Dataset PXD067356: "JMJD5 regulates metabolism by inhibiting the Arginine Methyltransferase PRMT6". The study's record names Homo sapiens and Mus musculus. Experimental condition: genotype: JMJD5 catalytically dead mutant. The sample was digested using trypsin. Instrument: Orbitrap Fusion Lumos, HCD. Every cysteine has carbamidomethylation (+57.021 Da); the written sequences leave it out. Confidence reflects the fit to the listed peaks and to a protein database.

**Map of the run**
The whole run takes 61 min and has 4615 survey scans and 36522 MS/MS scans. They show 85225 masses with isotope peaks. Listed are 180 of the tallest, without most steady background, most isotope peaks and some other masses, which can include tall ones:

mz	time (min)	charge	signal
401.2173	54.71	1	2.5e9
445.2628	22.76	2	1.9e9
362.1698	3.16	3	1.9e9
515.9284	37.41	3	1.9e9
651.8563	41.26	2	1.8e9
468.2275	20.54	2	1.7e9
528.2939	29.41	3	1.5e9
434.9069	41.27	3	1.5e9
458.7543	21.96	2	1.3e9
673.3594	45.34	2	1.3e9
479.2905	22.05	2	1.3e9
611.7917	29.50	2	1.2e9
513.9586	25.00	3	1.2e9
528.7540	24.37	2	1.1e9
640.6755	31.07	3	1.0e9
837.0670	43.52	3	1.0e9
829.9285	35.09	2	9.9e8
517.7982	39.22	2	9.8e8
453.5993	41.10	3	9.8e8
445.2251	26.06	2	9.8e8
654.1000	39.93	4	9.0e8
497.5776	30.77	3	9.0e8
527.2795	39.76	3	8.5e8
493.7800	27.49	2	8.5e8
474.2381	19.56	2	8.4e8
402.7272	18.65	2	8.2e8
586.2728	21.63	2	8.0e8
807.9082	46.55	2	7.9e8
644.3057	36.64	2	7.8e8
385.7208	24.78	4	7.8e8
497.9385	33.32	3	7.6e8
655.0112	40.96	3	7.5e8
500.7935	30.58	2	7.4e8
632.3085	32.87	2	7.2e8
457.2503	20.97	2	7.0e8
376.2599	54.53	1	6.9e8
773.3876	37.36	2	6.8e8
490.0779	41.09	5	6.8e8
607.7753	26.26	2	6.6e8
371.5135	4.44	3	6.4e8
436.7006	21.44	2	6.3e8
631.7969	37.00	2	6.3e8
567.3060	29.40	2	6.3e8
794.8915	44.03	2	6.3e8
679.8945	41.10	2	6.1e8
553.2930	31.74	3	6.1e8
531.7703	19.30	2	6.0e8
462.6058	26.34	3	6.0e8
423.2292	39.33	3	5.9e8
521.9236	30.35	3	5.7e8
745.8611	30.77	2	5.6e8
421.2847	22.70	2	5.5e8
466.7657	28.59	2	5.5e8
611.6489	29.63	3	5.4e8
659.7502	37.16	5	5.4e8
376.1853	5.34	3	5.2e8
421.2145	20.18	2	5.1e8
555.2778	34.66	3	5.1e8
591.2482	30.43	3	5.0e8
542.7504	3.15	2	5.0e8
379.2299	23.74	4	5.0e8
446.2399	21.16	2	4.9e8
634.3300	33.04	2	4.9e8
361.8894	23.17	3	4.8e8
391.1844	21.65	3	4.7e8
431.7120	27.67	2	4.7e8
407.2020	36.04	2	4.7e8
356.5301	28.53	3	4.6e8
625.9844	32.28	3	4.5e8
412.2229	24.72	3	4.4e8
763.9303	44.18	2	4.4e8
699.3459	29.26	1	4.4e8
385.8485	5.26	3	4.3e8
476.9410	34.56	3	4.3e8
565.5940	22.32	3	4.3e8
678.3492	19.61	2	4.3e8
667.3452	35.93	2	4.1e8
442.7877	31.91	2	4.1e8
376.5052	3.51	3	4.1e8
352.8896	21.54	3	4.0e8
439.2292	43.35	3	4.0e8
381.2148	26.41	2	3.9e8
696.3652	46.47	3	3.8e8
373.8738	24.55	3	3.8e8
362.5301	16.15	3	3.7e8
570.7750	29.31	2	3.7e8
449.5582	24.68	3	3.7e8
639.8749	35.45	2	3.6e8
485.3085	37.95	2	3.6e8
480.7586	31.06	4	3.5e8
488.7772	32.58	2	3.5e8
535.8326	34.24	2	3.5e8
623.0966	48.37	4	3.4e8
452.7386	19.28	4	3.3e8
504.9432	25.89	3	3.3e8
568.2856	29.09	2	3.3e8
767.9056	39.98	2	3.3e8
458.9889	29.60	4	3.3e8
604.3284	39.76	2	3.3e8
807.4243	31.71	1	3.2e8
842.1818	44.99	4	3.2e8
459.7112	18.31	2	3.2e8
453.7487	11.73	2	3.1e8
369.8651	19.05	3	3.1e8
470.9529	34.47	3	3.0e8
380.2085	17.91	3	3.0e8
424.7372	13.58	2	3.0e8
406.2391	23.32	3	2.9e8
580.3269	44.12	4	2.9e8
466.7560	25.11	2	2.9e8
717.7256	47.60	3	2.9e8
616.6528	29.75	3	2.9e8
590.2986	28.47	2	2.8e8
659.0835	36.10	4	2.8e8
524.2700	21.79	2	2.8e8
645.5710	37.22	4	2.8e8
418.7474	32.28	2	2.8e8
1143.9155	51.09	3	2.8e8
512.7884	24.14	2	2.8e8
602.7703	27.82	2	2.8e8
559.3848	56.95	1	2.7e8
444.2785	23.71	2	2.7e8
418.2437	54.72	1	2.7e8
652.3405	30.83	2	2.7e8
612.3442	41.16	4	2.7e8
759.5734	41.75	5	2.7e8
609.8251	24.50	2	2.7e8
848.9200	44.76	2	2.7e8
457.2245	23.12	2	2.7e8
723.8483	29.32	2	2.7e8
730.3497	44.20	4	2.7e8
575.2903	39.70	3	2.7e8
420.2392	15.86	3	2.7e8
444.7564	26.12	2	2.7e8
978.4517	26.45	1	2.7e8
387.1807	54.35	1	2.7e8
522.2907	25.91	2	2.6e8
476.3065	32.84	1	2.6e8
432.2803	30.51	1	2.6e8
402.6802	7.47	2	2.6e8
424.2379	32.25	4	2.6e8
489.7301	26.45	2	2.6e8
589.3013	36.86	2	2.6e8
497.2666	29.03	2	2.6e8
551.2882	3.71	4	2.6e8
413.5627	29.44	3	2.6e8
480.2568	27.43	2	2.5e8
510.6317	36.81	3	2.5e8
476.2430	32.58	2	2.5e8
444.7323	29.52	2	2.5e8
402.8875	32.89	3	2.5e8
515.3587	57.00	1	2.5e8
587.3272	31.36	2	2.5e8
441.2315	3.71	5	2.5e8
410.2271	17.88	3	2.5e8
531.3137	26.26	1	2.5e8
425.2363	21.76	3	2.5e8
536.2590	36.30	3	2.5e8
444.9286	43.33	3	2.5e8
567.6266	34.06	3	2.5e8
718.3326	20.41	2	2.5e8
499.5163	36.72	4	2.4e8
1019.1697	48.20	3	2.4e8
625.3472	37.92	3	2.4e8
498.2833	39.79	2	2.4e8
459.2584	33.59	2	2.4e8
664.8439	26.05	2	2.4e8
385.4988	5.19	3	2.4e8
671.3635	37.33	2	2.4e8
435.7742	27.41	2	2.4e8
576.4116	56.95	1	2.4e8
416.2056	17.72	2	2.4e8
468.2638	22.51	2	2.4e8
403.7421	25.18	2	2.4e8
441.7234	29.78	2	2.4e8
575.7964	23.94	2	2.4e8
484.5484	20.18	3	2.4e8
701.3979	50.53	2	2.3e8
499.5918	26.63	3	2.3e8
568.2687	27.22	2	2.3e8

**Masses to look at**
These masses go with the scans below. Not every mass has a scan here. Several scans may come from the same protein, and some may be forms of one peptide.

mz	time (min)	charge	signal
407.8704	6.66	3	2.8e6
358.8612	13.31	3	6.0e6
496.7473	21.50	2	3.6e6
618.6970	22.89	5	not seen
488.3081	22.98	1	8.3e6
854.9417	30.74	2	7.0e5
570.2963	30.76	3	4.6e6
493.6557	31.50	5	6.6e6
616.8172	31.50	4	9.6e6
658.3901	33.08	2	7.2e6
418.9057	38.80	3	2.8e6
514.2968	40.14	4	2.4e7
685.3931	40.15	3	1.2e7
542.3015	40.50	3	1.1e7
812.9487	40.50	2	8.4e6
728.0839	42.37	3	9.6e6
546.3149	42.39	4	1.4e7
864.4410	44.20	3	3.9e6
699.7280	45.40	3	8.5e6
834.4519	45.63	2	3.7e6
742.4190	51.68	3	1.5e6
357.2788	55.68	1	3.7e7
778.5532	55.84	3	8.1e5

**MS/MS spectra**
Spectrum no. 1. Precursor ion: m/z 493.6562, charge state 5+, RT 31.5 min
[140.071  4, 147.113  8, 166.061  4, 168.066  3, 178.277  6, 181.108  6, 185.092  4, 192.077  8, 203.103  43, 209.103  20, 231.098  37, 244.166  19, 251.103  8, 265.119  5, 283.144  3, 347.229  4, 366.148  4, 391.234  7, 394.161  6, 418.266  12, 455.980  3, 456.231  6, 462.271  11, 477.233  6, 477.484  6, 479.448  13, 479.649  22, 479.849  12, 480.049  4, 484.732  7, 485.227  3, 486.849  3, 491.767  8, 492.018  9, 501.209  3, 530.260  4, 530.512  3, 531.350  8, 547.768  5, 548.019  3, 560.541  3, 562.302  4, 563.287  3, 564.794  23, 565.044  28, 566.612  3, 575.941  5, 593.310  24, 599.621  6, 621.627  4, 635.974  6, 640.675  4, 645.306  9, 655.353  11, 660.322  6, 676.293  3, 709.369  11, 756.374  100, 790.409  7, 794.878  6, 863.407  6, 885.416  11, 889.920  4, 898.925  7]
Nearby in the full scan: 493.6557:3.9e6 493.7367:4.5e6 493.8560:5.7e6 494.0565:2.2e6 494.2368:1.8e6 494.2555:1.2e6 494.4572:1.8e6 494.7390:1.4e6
Marked peaks:
y1 +K	147.113
y3 +SL	347.229
y4 +A	418.266
y5 +L	531.350
y17^3+	655.353
y20^5+ +HYE	479.448
b2 +AH	209.103
b4 +YE	501.209
b15^2+	898.925
b15^3+	599.621
b16^3+ +H	645.306
b15-H2O^2+	889.920
a2	181.108
y20^5+ M+1	479.649
y20^5+ M+2	479.849
y20^5+ M+3	480.049
Sequences that fit: {"AHYEPADRAREVQWSHLASLK": 0.90}
Source protein: Isoform 5 of Mitogen-activated protein kinase kinase kinase kinase 4 (MAP4K4, O95819-5)

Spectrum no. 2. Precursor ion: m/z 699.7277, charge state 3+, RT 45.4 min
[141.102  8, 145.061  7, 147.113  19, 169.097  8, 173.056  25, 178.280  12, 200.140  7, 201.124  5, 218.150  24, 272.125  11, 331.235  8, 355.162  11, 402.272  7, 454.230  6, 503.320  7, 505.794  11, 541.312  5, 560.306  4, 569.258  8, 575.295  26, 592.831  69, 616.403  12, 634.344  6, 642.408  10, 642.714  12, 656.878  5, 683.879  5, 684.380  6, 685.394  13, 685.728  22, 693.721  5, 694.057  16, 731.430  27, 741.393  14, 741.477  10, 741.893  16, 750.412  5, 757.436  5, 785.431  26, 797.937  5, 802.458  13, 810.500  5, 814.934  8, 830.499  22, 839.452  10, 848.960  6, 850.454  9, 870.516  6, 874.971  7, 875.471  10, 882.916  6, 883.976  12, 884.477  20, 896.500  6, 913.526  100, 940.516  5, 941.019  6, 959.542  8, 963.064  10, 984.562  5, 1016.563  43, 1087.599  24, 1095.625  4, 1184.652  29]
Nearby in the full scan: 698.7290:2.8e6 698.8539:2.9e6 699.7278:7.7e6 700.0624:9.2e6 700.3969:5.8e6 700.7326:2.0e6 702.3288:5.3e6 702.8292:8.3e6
Marked peaks:
y1 +K	147.113
y2 +A	218.150
y3 +L	331.235
y4 +A	402.272
y5 +T	503.320
y6 +L	616.403
y7 +D	731.430
y8 +V	830.499
y9 +E	959.542
y10 +G	1016.563
y11 +A	1087.599
y12 +P	1184.652
y12^2+	592.831
y13^2+ +K	656.878
y18^2+	963.064
b1 +(carb)-E	173.056
b2 +V	272.125
b4 +FR	575.295
b6 +PL	785.431
b7 +K	913.526
b8^2+ +P	505.794
b9^2+ +A	541.312
b11^2+ +GE	634.344
b12^2+ +V	683.879
b13^2+ +D	741.393
b14^2+ +L	797.937
b16^2+ +TA	883.976
b17^2+ +L	940.516
y2-H2O	200.140
y2-NH3	201.124
b7-NH3	896.500
b15-H2O^2+	839.452
b16-H2O^2+	874.971
b16-NH3^2+	875.471
a1	145.061
a6	757.436
p-H2O^3+	693.721
p-NH3^3+	694.057
internal PA-CO	141.102
internal PA	169.097
internal PAGE	355.162
internal PAGEV	454.230
internal PAGEVD	569.258
b12^2+ M+1	684.380
b13^2+ M+1	741.893
b16^2+ M+1	884.477
b17^2+ M+1	941.019
Sequences that fit: {"(carb)-EVFRPLKPAGEVDLTALAK": 0.90}
Source protein: Isoform 5 of Mitogen-activated protein kinase kinase kinase kinase 4 (MAP4K4, O95819-5) (or a close relative)

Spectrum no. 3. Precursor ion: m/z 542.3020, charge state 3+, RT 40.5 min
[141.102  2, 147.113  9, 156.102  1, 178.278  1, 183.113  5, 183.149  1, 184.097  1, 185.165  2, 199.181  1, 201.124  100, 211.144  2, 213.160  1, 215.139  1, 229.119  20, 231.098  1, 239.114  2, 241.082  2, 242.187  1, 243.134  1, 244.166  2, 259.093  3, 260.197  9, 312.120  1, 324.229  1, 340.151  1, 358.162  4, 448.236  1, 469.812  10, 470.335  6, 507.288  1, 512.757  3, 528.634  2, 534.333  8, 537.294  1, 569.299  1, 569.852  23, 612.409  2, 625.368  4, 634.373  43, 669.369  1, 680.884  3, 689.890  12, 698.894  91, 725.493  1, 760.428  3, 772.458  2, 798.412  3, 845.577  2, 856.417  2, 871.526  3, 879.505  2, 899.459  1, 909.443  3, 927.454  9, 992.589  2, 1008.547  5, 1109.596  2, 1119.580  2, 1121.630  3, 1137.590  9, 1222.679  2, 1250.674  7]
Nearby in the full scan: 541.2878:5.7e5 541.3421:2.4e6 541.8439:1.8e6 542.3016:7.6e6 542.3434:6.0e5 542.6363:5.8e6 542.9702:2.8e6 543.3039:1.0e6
Marked peaks:
y1 +K	147.113
y2 +L	260.197
y4 +PL	470.335
y6 +AA	612.409
y7 +L	725.493
y9^2+ +GR	469.812
y10^2+ +E	534.333
y11^2+ +A	569.852
y12^2+ +E	634.373
y13^2+ +E	698.894
b2 +DL	229.119
b3 +E	358.162
y2-H2O	242.187
y12-H2O^2+	625.368
y13-H2O^2+	689.890
b3-H2O	340.151
a2	201.124
internal PL-CO	183.149
internal PL	211.144
internal LE-CO	215.139
internal EE-CO	231.098
internal EE-H2O	241.082
internal LE	243.134
internal EE	259.093
internal PLL	324.229
Sequences that fit: {"DLEEAEGRLAAPLLK": 0.99}
Source protein: Delta-1-pyrroline-5-carboxylate synthase (ALDH18A1, P54886)

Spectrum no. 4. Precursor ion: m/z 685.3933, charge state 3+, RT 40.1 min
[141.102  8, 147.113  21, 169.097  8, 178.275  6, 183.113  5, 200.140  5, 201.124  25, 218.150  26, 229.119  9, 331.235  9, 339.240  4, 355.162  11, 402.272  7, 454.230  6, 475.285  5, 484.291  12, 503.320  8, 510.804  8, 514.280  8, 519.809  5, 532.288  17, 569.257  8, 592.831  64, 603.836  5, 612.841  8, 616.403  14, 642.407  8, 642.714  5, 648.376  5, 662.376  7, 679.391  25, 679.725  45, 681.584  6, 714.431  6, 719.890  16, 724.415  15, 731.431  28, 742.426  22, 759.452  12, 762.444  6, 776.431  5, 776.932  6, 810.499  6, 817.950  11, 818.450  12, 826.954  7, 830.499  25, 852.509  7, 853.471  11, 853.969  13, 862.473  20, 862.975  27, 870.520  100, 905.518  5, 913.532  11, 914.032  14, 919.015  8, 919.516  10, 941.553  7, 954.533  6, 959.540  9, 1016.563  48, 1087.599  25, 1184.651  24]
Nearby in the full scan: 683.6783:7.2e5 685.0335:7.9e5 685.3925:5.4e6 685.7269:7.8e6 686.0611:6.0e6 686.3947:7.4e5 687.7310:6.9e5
Compared with scan 2, the neutral mass is about 43.00 Da lighter. Recurring here: that scan's y6, y7, y8, y9, y10, y11, y12 and y12^2+. Shifted by that mass, divided by the ion's charge: scan 2's b2 to 229.119, b4 to 532.288, b6 to 742.426, b7 to 870.520, b8^2+ to 484.291.
Marked peaks:
y1 +K	147.113
y2 +A	218.150
y3 +L	331.235
y4 +A	402.272
y5 +T	503.320
y6 +L	616.403
y7 +D	731.431
y8 +V	830.499
y9 +E	959.540
y10 +G	1016.563
y11 +A	1087.599
y12 +P	1184.651
y12^2+	592.831
y17^2+	913.532
b2 +EV	229.119
b4 +FR	532.288
b6 +PL	742.426
b7 +K	870.520
b8^2+ +P	484.291
b9^2+ +A	519.809
b11^2+ +GE	612.841
b12^2+ +V	662.376
b13^2+ +D	719.890
b14^2+ +L	776.431
b15^2+ +T	826.954
b16^2+ +A	862.473
b17^2+ +L	919.015
b18^2+ +A	954.533
y2-H2O	200.140
b4-H2O	514.280
b6-H2O	724.415
b7-H2O	852.509
b8-H2O^2+	475.285
b9-H2O^2+	510.804
b11-H2O^2+	603.836
b15-H2O^2+	817.950
b16-H2O^2+	853.471
a2	201.124
a6	714.431
p-H2O^3+	679.391
p-NH3^3+	679.725
internal PA-CO	141.102
internal PA	169.097
internal PLK	339.240
internal PAGE	355.162
internal PAGEV	454.230
internal PAGEVD	569.257
b14^2+ M+1	776.932
b15-H2O^2+ M+1	818.450
b16-H2O^2+ M+1	853.969
b16^2+ M+1	862.975
y17^2+ M+1	914.032
b17^2+ M+1	919.516
Sequences that fit: {"EVFRPLKPAGEVDLTALAK": 0.99}
Source protein: Isoform 5 of Mitogen-activated protein kinase kinase kinase kinase 4 (MAP4K4, O95819-5) (or a close relative)

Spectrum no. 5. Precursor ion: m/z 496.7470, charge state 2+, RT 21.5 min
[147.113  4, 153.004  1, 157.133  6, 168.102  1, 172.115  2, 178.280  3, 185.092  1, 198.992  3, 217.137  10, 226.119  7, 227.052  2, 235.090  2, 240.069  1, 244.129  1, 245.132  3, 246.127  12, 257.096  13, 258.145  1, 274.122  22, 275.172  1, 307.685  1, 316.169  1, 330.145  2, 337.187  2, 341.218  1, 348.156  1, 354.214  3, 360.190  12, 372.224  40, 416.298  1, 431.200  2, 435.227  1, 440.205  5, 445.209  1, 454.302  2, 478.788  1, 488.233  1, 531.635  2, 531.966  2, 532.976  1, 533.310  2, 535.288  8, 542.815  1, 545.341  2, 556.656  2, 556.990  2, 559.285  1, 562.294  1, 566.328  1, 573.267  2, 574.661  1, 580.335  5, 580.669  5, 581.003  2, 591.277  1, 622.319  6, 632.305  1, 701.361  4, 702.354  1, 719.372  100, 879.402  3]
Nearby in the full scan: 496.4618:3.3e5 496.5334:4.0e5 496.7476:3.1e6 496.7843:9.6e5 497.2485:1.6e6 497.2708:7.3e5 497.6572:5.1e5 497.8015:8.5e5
Marked peaks:
y1 +K	147.113
y2 +Q	275.172
y3 +P	372.224
y4 +Y	535.288
y5 +S	622.319
y6 +P	719.372
y6^2+	360.190
y7 +C	879.402
y7^2+	440.205
b2 +LC	274.122
y2-NH3	258.145
y3-H2O	354.214
y6-H2O	701.361
y7-H2O^2+	431.200
a2	246.127
p-NH3^2+	488.233
internal PS	185.092
internal PQ	226.119
internal PSY-H2O	330.145
internal PSY	348.156
internal PSYP	445.209
internal PSYPQ	573.267
Sequences that fit: {"LCPSYPQK": 0.99}
Source protein: Phosphatidylinositol-3,5-bisphosphate 3-phosphatase MTMR4 (MTMR4, Q9NYA4)

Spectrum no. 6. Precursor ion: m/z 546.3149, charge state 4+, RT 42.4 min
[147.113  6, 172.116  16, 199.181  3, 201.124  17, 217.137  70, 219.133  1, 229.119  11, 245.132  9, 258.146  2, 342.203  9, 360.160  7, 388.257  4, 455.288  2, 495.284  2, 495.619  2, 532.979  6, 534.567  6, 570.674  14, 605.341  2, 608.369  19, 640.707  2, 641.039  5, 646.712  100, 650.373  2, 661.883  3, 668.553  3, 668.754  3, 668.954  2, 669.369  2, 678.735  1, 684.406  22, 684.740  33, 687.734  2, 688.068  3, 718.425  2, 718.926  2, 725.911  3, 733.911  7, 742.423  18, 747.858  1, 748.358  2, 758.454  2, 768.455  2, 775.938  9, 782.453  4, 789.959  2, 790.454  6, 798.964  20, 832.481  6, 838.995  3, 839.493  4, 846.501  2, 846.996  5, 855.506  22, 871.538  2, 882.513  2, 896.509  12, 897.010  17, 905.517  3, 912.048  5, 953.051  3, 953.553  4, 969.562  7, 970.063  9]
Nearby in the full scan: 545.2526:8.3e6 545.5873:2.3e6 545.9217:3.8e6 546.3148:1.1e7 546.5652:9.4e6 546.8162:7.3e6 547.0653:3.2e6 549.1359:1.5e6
Marked peaks:
y1 +K	147.113
y3 +IQ	388.257
y6 +VRD	758.454
y7 +L	871.538
y13^2+	742.423
y13^3+	495.284
y14^2+ +I	798.964
y14^3+	532.979
y15^2+ +I	855.506
y15^3+	570.674
y16^2+ +L	912.048
y16^3+	608.369
y17^2+ +D	969.562
y17^3+	646.712
y18^3+ +I	684.406
b2 +MI	245.132
b3 +D	360.160
y2-NH3	258.146
y13-NH3^2+	733.911
y14-H2O^2+	789.959
y14-NH3^2+	790.454
y15-H2O^2+	846.501
y15-NH3^2+	846.996
a2	217.137
internal ID-CO	201.124
internal ID	229.119
internal IDL	342.203
internal IDLI	455.288
y13^3+ M+1	495.619
y18^3+ M+1	684.740
y17^2+ M+1	970.063
Sequences that fit: {"MIDLIIPRGSSQLVRDIQK": 0.99}
Source protein: Delta-1-pyrroline-5-carboxylate synthase (ALDH18A1, P54886)

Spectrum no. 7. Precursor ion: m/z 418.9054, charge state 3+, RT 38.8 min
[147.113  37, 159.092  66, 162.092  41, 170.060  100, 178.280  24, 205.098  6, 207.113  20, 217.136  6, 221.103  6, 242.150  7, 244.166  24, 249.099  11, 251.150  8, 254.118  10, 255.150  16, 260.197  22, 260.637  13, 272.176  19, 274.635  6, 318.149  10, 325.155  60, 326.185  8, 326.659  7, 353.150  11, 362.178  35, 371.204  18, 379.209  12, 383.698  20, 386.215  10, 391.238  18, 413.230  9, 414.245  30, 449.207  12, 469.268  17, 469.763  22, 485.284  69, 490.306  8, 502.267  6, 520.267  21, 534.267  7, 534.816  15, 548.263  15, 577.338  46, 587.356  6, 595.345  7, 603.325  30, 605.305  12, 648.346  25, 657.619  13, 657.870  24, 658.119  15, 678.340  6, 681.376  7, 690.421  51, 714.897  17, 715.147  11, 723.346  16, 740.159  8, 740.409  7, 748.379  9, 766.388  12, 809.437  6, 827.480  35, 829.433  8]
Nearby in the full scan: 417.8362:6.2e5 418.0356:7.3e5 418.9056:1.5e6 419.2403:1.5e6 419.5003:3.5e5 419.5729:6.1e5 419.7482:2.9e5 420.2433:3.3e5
Marked peaks:
y1 +K	147.113
y2 +L	260.197
y3 +M	391.238
y4 +V	490.306
y5 +S	577.338
y6 +L	690.421
y7 +H	827.480
y7^2+	414.245
y9^2+ +LQ	534.816
y8-H2O^2+	469.268
y8-NH3^2+	469.763
b4-NH3	548.263
b4-NH3^2+	274.635
b6-NH3	748.379
a2	272.176
p-NH3^3+	413.230
internal SVM	318.149
internal LQH	379.209
imm W	159.092
Sequences that fit: {"WLQHLSVMLK": 0.99}
Source protein: Phosphatidylinositol-3,5-bisphosphate 3-phosphatase MTMR4 (MTMR4, Q9NYA4)

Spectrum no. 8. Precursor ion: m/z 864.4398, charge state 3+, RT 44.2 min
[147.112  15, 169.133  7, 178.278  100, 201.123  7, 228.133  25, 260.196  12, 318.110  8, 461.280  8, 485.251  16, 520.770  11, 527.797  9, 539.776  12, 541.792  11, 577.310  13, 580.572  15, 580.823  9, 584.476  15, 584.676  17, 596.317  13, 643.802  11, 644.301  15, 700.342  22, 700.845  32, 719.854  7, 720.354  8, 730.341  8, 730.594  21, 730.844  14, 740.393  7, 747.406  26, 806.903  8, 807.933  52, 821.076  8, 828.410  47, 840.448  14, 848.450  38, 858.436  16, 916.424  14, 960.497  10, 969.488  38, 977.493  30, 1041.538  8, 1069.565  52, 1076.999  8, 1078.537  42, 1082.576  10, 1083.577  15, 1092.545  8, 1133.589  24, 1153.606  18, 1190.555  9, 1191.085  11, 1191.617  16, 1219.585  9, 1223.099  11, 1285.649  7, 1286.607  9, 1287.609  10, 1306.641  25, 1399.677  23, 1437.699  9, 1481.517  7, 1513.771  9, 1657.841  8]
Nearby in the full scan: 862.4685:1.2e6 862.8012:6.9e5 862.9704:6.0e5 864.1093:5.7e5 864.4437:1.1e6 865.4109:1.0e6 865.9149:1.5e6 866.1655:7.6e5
Marked peaks:
y1 +K	147.112
y4 +RAS	461.280
y7 +GTQ	747.406
y8 +T	848.450
y9 +E	977.493
y10 +T	1078.537
y10^2+	539.776
y11 +L	1191.617
y11^2+	596.317
y12 +D	1306.641
y13 +M	1437.699
b8	840.448
b9 +E	969.488
b9^2+	485.251
b10 +I	1082.576
b10^2+	541.792
b11 +A	1153.606
b11^2+	577.310
b13 +MD	1399.677
b13^2+	700.342
p-NH3^3+	858.436
internal AMD	318.110
b13^2+ M+1	700.845
b10 M+1	1083.577
Sequences that fit: {"IPSARSLDEIAMDLTETGTQRASK picked at isotope +1": 0.99}
Source protein: FERM domain-containing protein 4B (FRMD4B, Q9Y2L6)

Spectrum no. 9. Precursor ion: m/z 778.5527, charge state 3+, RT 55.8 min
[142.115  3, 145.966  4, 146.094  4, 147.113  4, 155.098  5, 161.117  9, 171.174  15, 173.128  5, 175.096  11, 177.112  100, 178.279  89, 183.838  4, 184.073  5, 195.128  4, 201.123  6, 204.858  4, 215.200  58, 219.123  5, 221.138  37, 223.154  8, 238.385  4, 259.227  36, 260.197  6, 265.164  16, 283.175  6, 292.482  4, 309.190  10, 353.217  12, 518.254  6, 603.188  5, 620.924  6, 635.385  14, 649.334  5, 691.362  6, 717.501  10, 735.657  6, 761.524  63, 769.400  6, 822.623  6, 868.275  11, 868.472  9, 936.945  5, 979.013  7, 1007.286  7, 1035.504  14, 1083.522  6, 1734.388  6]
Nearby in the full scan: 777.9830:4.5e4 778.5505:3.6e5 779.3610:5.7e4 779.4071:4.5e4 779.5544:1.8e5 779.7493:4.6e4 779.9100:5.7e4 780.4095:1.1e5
Marked peaks: -
Sequences that fit: none found

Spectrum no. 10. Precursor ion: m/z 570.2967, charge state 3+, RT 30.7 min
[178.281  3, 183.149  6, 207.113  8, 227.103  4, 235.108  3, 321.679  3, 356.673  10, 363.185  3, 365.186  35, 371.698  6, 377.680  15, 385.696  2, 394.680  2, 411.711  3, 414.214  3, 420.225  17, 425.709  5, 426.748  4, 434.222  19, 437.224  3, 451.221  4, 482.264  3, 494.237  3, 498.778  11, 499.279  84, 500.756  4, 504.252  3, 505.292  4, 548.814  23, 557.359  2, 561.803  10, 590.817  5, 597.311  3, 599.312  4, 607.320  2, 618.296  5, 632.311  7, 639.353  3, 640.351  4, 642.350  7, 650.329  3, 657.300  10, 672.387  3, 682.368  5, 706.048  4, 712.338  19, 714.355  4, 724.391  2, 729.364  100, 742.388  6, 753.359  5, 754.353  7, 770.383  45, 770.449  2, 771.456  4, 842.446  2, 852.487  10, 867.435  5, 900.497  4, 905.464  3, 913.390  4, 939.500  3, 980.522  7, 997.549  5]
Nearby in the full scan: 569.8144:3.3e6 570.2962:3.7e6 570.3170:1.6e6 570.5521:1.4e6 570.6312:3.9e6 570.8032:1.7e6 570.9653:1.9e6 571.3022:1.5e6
Marked peaks:
y4	504.252
y5 +Q	632.311
y6 +P	729.364
y6^2+	365.186
y7 +I	842.446
y8 +P	939.500
b3 +YLH	414.214
b5 +EN	657.300
b6 +L	770.383
b6^2+	385.696
b7 +P	867.435
b7^2+	434.222
b8 +I	980.522
y6-NH3	712.338
y6-NH3^2+	356.673
b6-NH3	753.359
b7-NH3^2+	425.709
a6	742.388
internal LHEN	494.237
internal PQRNT	597.311
Sequences that fit: {"YLHENLPIPQRNTN": 0.99}
Source protein: Delta-1-pyrroline-5-carboxylate synthase (ALDH18A1, P54886)

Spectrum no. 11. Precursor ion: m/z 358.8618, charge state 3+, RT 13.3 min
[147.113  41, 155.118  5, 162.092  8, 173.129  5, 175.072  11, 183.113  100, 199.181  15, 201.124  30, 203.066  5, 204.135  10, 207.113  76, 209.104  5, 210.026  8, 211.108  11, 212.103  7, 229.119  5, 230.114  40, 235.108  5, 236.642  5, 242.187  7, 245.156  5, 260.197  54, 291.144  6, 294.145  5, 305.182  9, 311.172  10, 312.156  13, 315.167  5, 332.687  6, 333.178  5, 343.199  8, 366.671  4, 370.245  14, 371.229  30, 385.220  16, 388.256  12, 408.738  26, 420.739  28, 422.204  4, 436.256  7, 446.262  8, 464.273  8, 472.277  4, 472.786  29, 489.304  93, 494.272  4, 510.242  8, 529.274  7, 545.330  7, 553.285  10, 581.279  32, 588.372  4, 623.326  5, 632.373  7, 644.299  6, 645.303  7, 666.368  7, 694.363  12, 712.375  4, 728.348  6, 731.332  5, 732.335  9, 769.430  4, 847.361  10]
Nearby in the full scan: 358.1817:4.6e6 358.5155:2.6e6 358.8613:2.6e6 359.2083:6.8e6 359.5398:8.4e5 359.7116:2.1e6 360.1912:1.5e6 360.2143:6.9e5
Marked peaks:
y1 +K	147.113
y2 +L	260.197
y5 +RSE	632.373
y6 +H	769.430
y6^2+	385.220
y7^2+ +A	420.739
y8^2+ +F	494.272
b2 +SF	235.108
y2-H2O	242.187
y3-H2O	371.229
a2	207.113
internal HRSE	510.242
Sequences that fit: {"SFAHRSELK": 0.99}
Source protein: Delta-1-pyrroline-5-carboxylate synthase (ALDH18A1, P54886)
Looks chimeric with: LLDSDSHTGK, charge 3, m/z 358.18; its peaks: y2 204.135, y3 305.182, y5 529.274, y6 644.299, y7 731.332

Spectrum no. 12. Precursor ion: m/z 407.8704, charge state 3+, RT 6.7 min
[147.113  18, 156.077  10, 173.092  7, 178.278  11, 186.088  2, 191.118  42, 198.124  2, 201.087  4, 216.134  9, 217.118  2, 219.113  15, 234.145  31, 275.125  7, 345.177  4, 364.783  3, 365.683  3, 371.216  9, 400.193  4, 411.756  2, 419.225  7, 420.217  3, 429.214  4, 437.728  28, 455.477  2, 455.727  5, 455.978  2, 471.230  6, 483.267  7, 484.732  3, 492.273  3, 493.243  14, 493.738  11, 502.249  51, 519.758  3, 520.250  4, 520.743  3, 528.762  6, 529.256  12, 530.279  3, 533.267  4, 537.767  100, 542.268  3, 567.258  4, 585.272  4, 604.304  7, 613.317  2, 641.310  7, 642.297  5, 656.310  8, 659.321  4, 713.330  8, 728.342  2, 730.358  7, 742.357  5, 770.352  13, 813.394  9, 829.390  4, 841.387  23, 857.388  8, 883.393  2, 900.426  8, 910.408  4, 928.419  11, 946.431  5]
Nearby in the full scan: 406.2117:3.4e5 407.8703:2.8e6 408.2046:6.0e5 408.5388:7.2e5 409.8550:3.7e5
Marked peaks:
y1 +K	147.113
y2 +S	234.145
y4 +GQ	419.225
y5 +N	533.267
y6 +A	604.304
y8^2+ +NR	437.728
y9^2+ +E	502.249
y10^2+ +A	537.767
b2 +FA	219.113
y2-H2O	216.134
y2-NH3	217.118
y3-NH3^2+	173.092
y8-NH3^2+	429.214
y9-H2O^2+	493.243
y9-NH3^2+	493.738
y10-H2O^2+	528.762
y10-NH3^2+	529.256
a2	191.118
internal AN	186.088
internal AE	201.087
internal ENR	400.193
internal AENR	471.230
Sequences that fit: {"FAENRANGQSK": 0.99}
Source protein: Cleavage and polyadenylation specificity factor subunit 7 (CPSF7, Q8N684)

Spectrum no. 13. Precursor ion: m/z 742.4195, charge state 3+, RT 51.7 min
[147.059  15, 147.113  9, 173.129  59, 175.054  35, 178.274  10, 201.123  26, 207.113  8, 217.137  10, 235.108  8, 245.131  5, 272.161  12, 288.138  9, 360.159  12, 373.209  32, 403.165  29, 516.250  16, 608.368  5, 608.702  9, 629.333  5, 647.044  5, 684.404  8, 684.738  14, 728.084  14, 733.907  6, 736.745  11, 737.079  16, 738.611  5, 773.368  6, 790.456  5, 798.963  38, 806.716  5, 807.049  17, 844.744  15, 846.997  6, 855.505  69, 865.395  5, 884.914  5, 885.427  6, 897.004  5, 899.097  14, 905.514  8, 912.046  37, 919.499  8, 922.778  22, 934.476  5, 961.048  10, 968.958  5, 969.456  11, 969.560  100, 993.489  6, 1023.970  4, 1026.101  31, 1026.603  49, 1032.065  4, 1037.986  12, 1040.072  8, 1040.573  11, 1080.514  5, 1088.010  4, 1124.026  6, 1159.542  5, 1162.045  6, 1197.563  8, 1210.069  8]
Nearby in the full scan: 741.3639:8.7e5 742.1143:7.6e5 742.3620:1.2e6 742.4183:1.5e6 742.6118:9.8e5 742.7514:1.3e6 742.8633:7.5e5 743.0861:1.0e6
Marked peaks:
y1 +K	147.113
y14^2+	798.963
y15^2+ +I	855.505
y16^2+ +L	912.046
y16^3+	608.368
y17^2+ +D	969.560
y18^2+ +I	1026.101
y18^3+	684.404
b1 +(carb)-M	175.054
b2 +I	288.138
b3 +D	403.165
b4 +L	516.250
b5 +I	629.333
b16^2+	919.499
b18^2+ +IQ	1040.072
y13-NH3^2+	733.907
y14-NH3^2+	790.456
y15-NH3^2+	846.997
y17-NH3^2+	961.048
a1	147.059
p-NH3^3+	736.745
y16^3+ M+1	608.702
y18^3+ M+1	684.738
p-NH3^3+ M+1	737.079
y18^2+ M+1	1026.603
b18^2+ M+1	1040.573
Sequences that fit: {"(carb)-MIDLIIPRGSSQLVRDIQK": 0.40}
Source protein: Delta-1-pyrroline-5-carboxylate synthase (ALDH18A1, P54886), if the peptide is right

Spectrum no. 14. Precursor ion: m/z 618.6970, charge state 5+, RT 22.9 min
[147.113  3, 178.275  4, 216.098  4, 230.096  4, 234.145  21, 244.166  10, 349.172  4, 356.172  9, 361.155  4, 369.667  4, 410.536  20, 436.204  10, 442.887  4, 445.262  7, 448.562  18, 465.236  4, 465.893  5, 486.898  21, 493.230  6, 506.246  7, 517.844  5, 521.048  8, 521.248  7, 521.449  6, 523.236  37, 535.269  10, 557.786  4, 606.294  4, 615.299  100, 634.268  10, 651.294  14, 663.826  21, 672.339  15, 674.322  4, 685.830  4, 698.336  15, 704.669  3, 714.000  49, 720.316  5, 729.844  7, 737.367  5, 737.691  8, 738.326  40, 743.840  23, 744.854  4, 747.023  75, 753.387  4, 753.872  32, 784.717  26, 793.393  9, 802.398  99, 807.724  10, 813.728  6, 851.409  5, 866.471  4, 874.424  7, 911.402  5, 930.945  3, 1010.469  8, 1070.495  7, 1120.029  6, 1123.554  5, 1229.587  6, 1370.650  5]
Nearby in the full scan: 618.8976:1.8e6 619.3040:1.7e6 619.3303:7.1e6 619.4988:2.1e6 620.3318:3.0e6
Marked peaks:
y1 +K	147.113
y2 +S	234.145
y3 +D	349.172
y4 +S	436.204
y5 +S	523.236
y6 +Q	651.294
y7 +S	738.326
y7^2+	369.667
y8 +L	851.409
y14^2+	753.872
y15^2+ +P	802.398
y15^3+	535.269
y17^2+ +PC	930.945
b3 +FAH	356.172
b4 +H	493.230
b9^2+	557.786
b10 +D	1229.587
b10^2+	615.299
b10^3+	410.536
b11^2+ +P	663.826
b11^3+	442.887
b12^2+ +C	743.840
b18^2+	1070.495
b18^3+	714.000
b19^2+ +V	1120.029
b19^3+	747.023
b20^3+ +L	784.717
b21^3+ +S	813.728
y6-NH3	634.268
y7-H2O	720.316
y7-NH3^2+	361.155
y15-H2O^2+	793.393
b10-H2O^2+	606.294
a4	465.236
internal SQ	216.098
Sequences that fit: {"FAHHHLRSQDPCPPSRSEVLSQSSDSK": 0.99}
Source protein: Isoform 5 of Mitogen-activated protein kinase kinase kinase kinase 4 (MAP4K4, O95819-5) (or a close relative)

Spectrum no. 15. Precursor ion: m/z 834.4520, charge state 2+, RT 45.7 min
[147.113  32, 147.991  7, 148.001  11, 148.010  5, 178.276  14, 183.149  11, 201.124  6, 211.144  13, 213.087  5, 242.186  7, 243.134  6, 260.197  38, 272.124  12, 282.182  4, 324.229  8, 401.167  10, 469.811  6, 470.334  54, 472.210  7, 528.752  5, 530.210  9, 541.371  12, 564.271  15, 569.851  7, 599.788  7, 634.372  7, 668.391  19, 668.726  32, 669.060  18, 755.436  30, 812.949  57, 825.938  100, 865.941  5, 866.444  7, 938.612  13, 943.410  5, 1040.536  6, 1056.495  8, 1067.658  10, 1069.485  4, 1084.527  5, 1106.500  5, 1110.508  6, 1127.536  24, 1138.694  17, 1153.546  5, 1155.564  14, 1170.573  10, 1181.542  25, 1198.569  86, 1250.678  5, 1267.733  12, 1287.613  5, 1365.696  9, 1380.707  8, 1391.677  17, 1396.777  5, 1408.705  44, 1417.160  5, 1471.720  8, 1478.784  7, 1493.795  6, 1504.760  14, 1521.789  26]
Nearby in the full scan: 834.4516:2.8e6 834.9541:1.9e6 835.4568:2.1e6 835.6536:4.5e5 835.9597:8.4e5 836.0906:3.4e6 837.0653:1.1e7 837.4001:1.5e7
Against scan 3, this peptide measures about 43.01 Da heavier. Recurring here: scan 3's y1, y2, y4, y9^2+, y11^2+ and y12^2+. Shifted by that mass: scan 3's b2 to 272.124, b3 to 401.167.
Marked peaks:
y1 +K	147.113
y2 +L	260.197
y4 +PL	470.334
y5 +A	541.371
y9	938.612
y9^2+	469.811
y10 +E	1067.658
y11 +A	1138.694
y11^2+	569.851
y12 +E	1267.733
y12^2+	634.372
y13 +E	1396.777
y14^2+ +L	755.436
b2 +(carb)-DL	272.124
b3 +E	401.167
b4 +E	530.210
b8	943.410
b8^2+	472.210
b9 +L	1056.495
b9^2+	528.752
b10 +A	1127.536
b10^2+	564.271
b11 +A	1198.569
b11^2+	599.788
b13 +PL	1408.705
b14 +L	1521.789
y2-H2O	242.186
b10-NH3	1110.508
b11-NH3	1181.542
b13-NH3	1391.677
b14-NH3	1504.760
a11	1170.573
a13	1380.707
a14	1493.795
p-NH3^2+	825.938
internal PL-CO	183.149
internal PL	211.144
internal LE	243.134
internal APL	282.182
internal PLL	324.229
Sequences that fit: {"(carb)-DLEEAEGRLAAPLLK": 0.75}
Source protein: Delta-1-pyrroline-5-carboxylate synthase (ALDH18A1, P54886), if the peptide is right

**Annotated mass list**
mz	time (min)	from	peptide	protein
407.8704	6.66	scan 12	FAENRANGQSK	CPSF7
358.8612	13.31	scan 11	SFAHRSELK	ALDH18A1
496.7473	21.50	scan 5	LCPSYPQK	MTMR4
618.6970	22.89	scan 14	FAHHHLRSQDPCPPSRSEVLSQSSDSK	MAP4K4 (or a close relative)
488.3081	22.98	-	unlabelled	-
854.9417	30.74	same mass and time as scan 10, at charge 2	YLHENLPIPQRNTN	ALDH18A1
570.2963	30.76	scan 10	YLHENLPIPQRNTN	ALDH18A1
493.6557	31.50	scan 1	AHYEPADRAREVQWSHLASLK	MAP4K4
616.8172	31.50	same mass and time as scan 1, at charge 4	AHYEPADRAREVQWSHLASLK	MAP4K4
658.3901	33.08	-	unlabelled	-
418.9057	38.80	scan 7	WLQHLSVMLK	MTMR4
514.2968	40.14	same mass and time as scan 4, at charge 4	EVFRPLKPAGEVDLTALAK	MAP4K4 (or a close relative)
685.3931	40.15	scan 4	EVFRPLKPAGEVDLTALAK	MAP4K4 (or a close relative)
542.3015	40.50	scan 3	DLEEAEGRLAAPLLK	ALDH18A1
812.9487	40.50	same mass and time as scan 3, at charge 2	DLEEAEGRLAAPLLK	ALDH18A1
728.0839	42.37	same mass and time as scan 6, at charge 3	MIDLIIPRGSSQLVRDIQK	ALDH18A1
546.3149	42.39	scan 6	MIDLIIPRGSSQLVRDIQK	ALDH18A1
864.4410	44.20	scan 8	IPSARSLDEIAMDLTETGTQRASK picked at isotope +1	FRMD4B
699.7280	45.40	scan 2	(carb)-EVFRPLKPAGEVDLTALAK	MAP4K4 (or a close relative)
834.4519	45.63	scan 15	(carb)-DLEEAEGRLAAPLLK (uncertain)	ALDH18A1, if the peptide is right
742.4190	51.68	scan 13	(carb)-MIDLIIPRGSSQLVRDIQK (only a guess)	ALDH18A1, if the peptide is right
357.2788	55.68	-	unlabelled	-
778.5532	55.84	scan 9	unlabelled	-

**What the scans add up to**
- Scans 1, 2, 4 and 14: 3 peptides of Isoform 5 of Mitogen-activated protein kinase kinase kinase kinase 4 (MAP4K4, O95819-5). These scans cover residues 527-547, 566-592 and 724-742 of its 1242 residues. 2 of the peptides could also come from a close relative.
- Scans 3, 6, 10 and 11: 4 peptides of Delta-1-pyrroline-5-carboxylate synthase (ALDH18A1, P54886). These scans cover residues 60-68, 410-424, 551-569 and 782-795 of its 795 residues. Scans 13 and 15 may belong here too.
- Scans 5 and 7: 2 peptides of Phosphatidylinositol-3,5-bisphosphate 3-phosphatase MTMR4 (MTMR4, Q9NYA4). These scans cover residues 185-192 and 378-387 of its 1195 residues.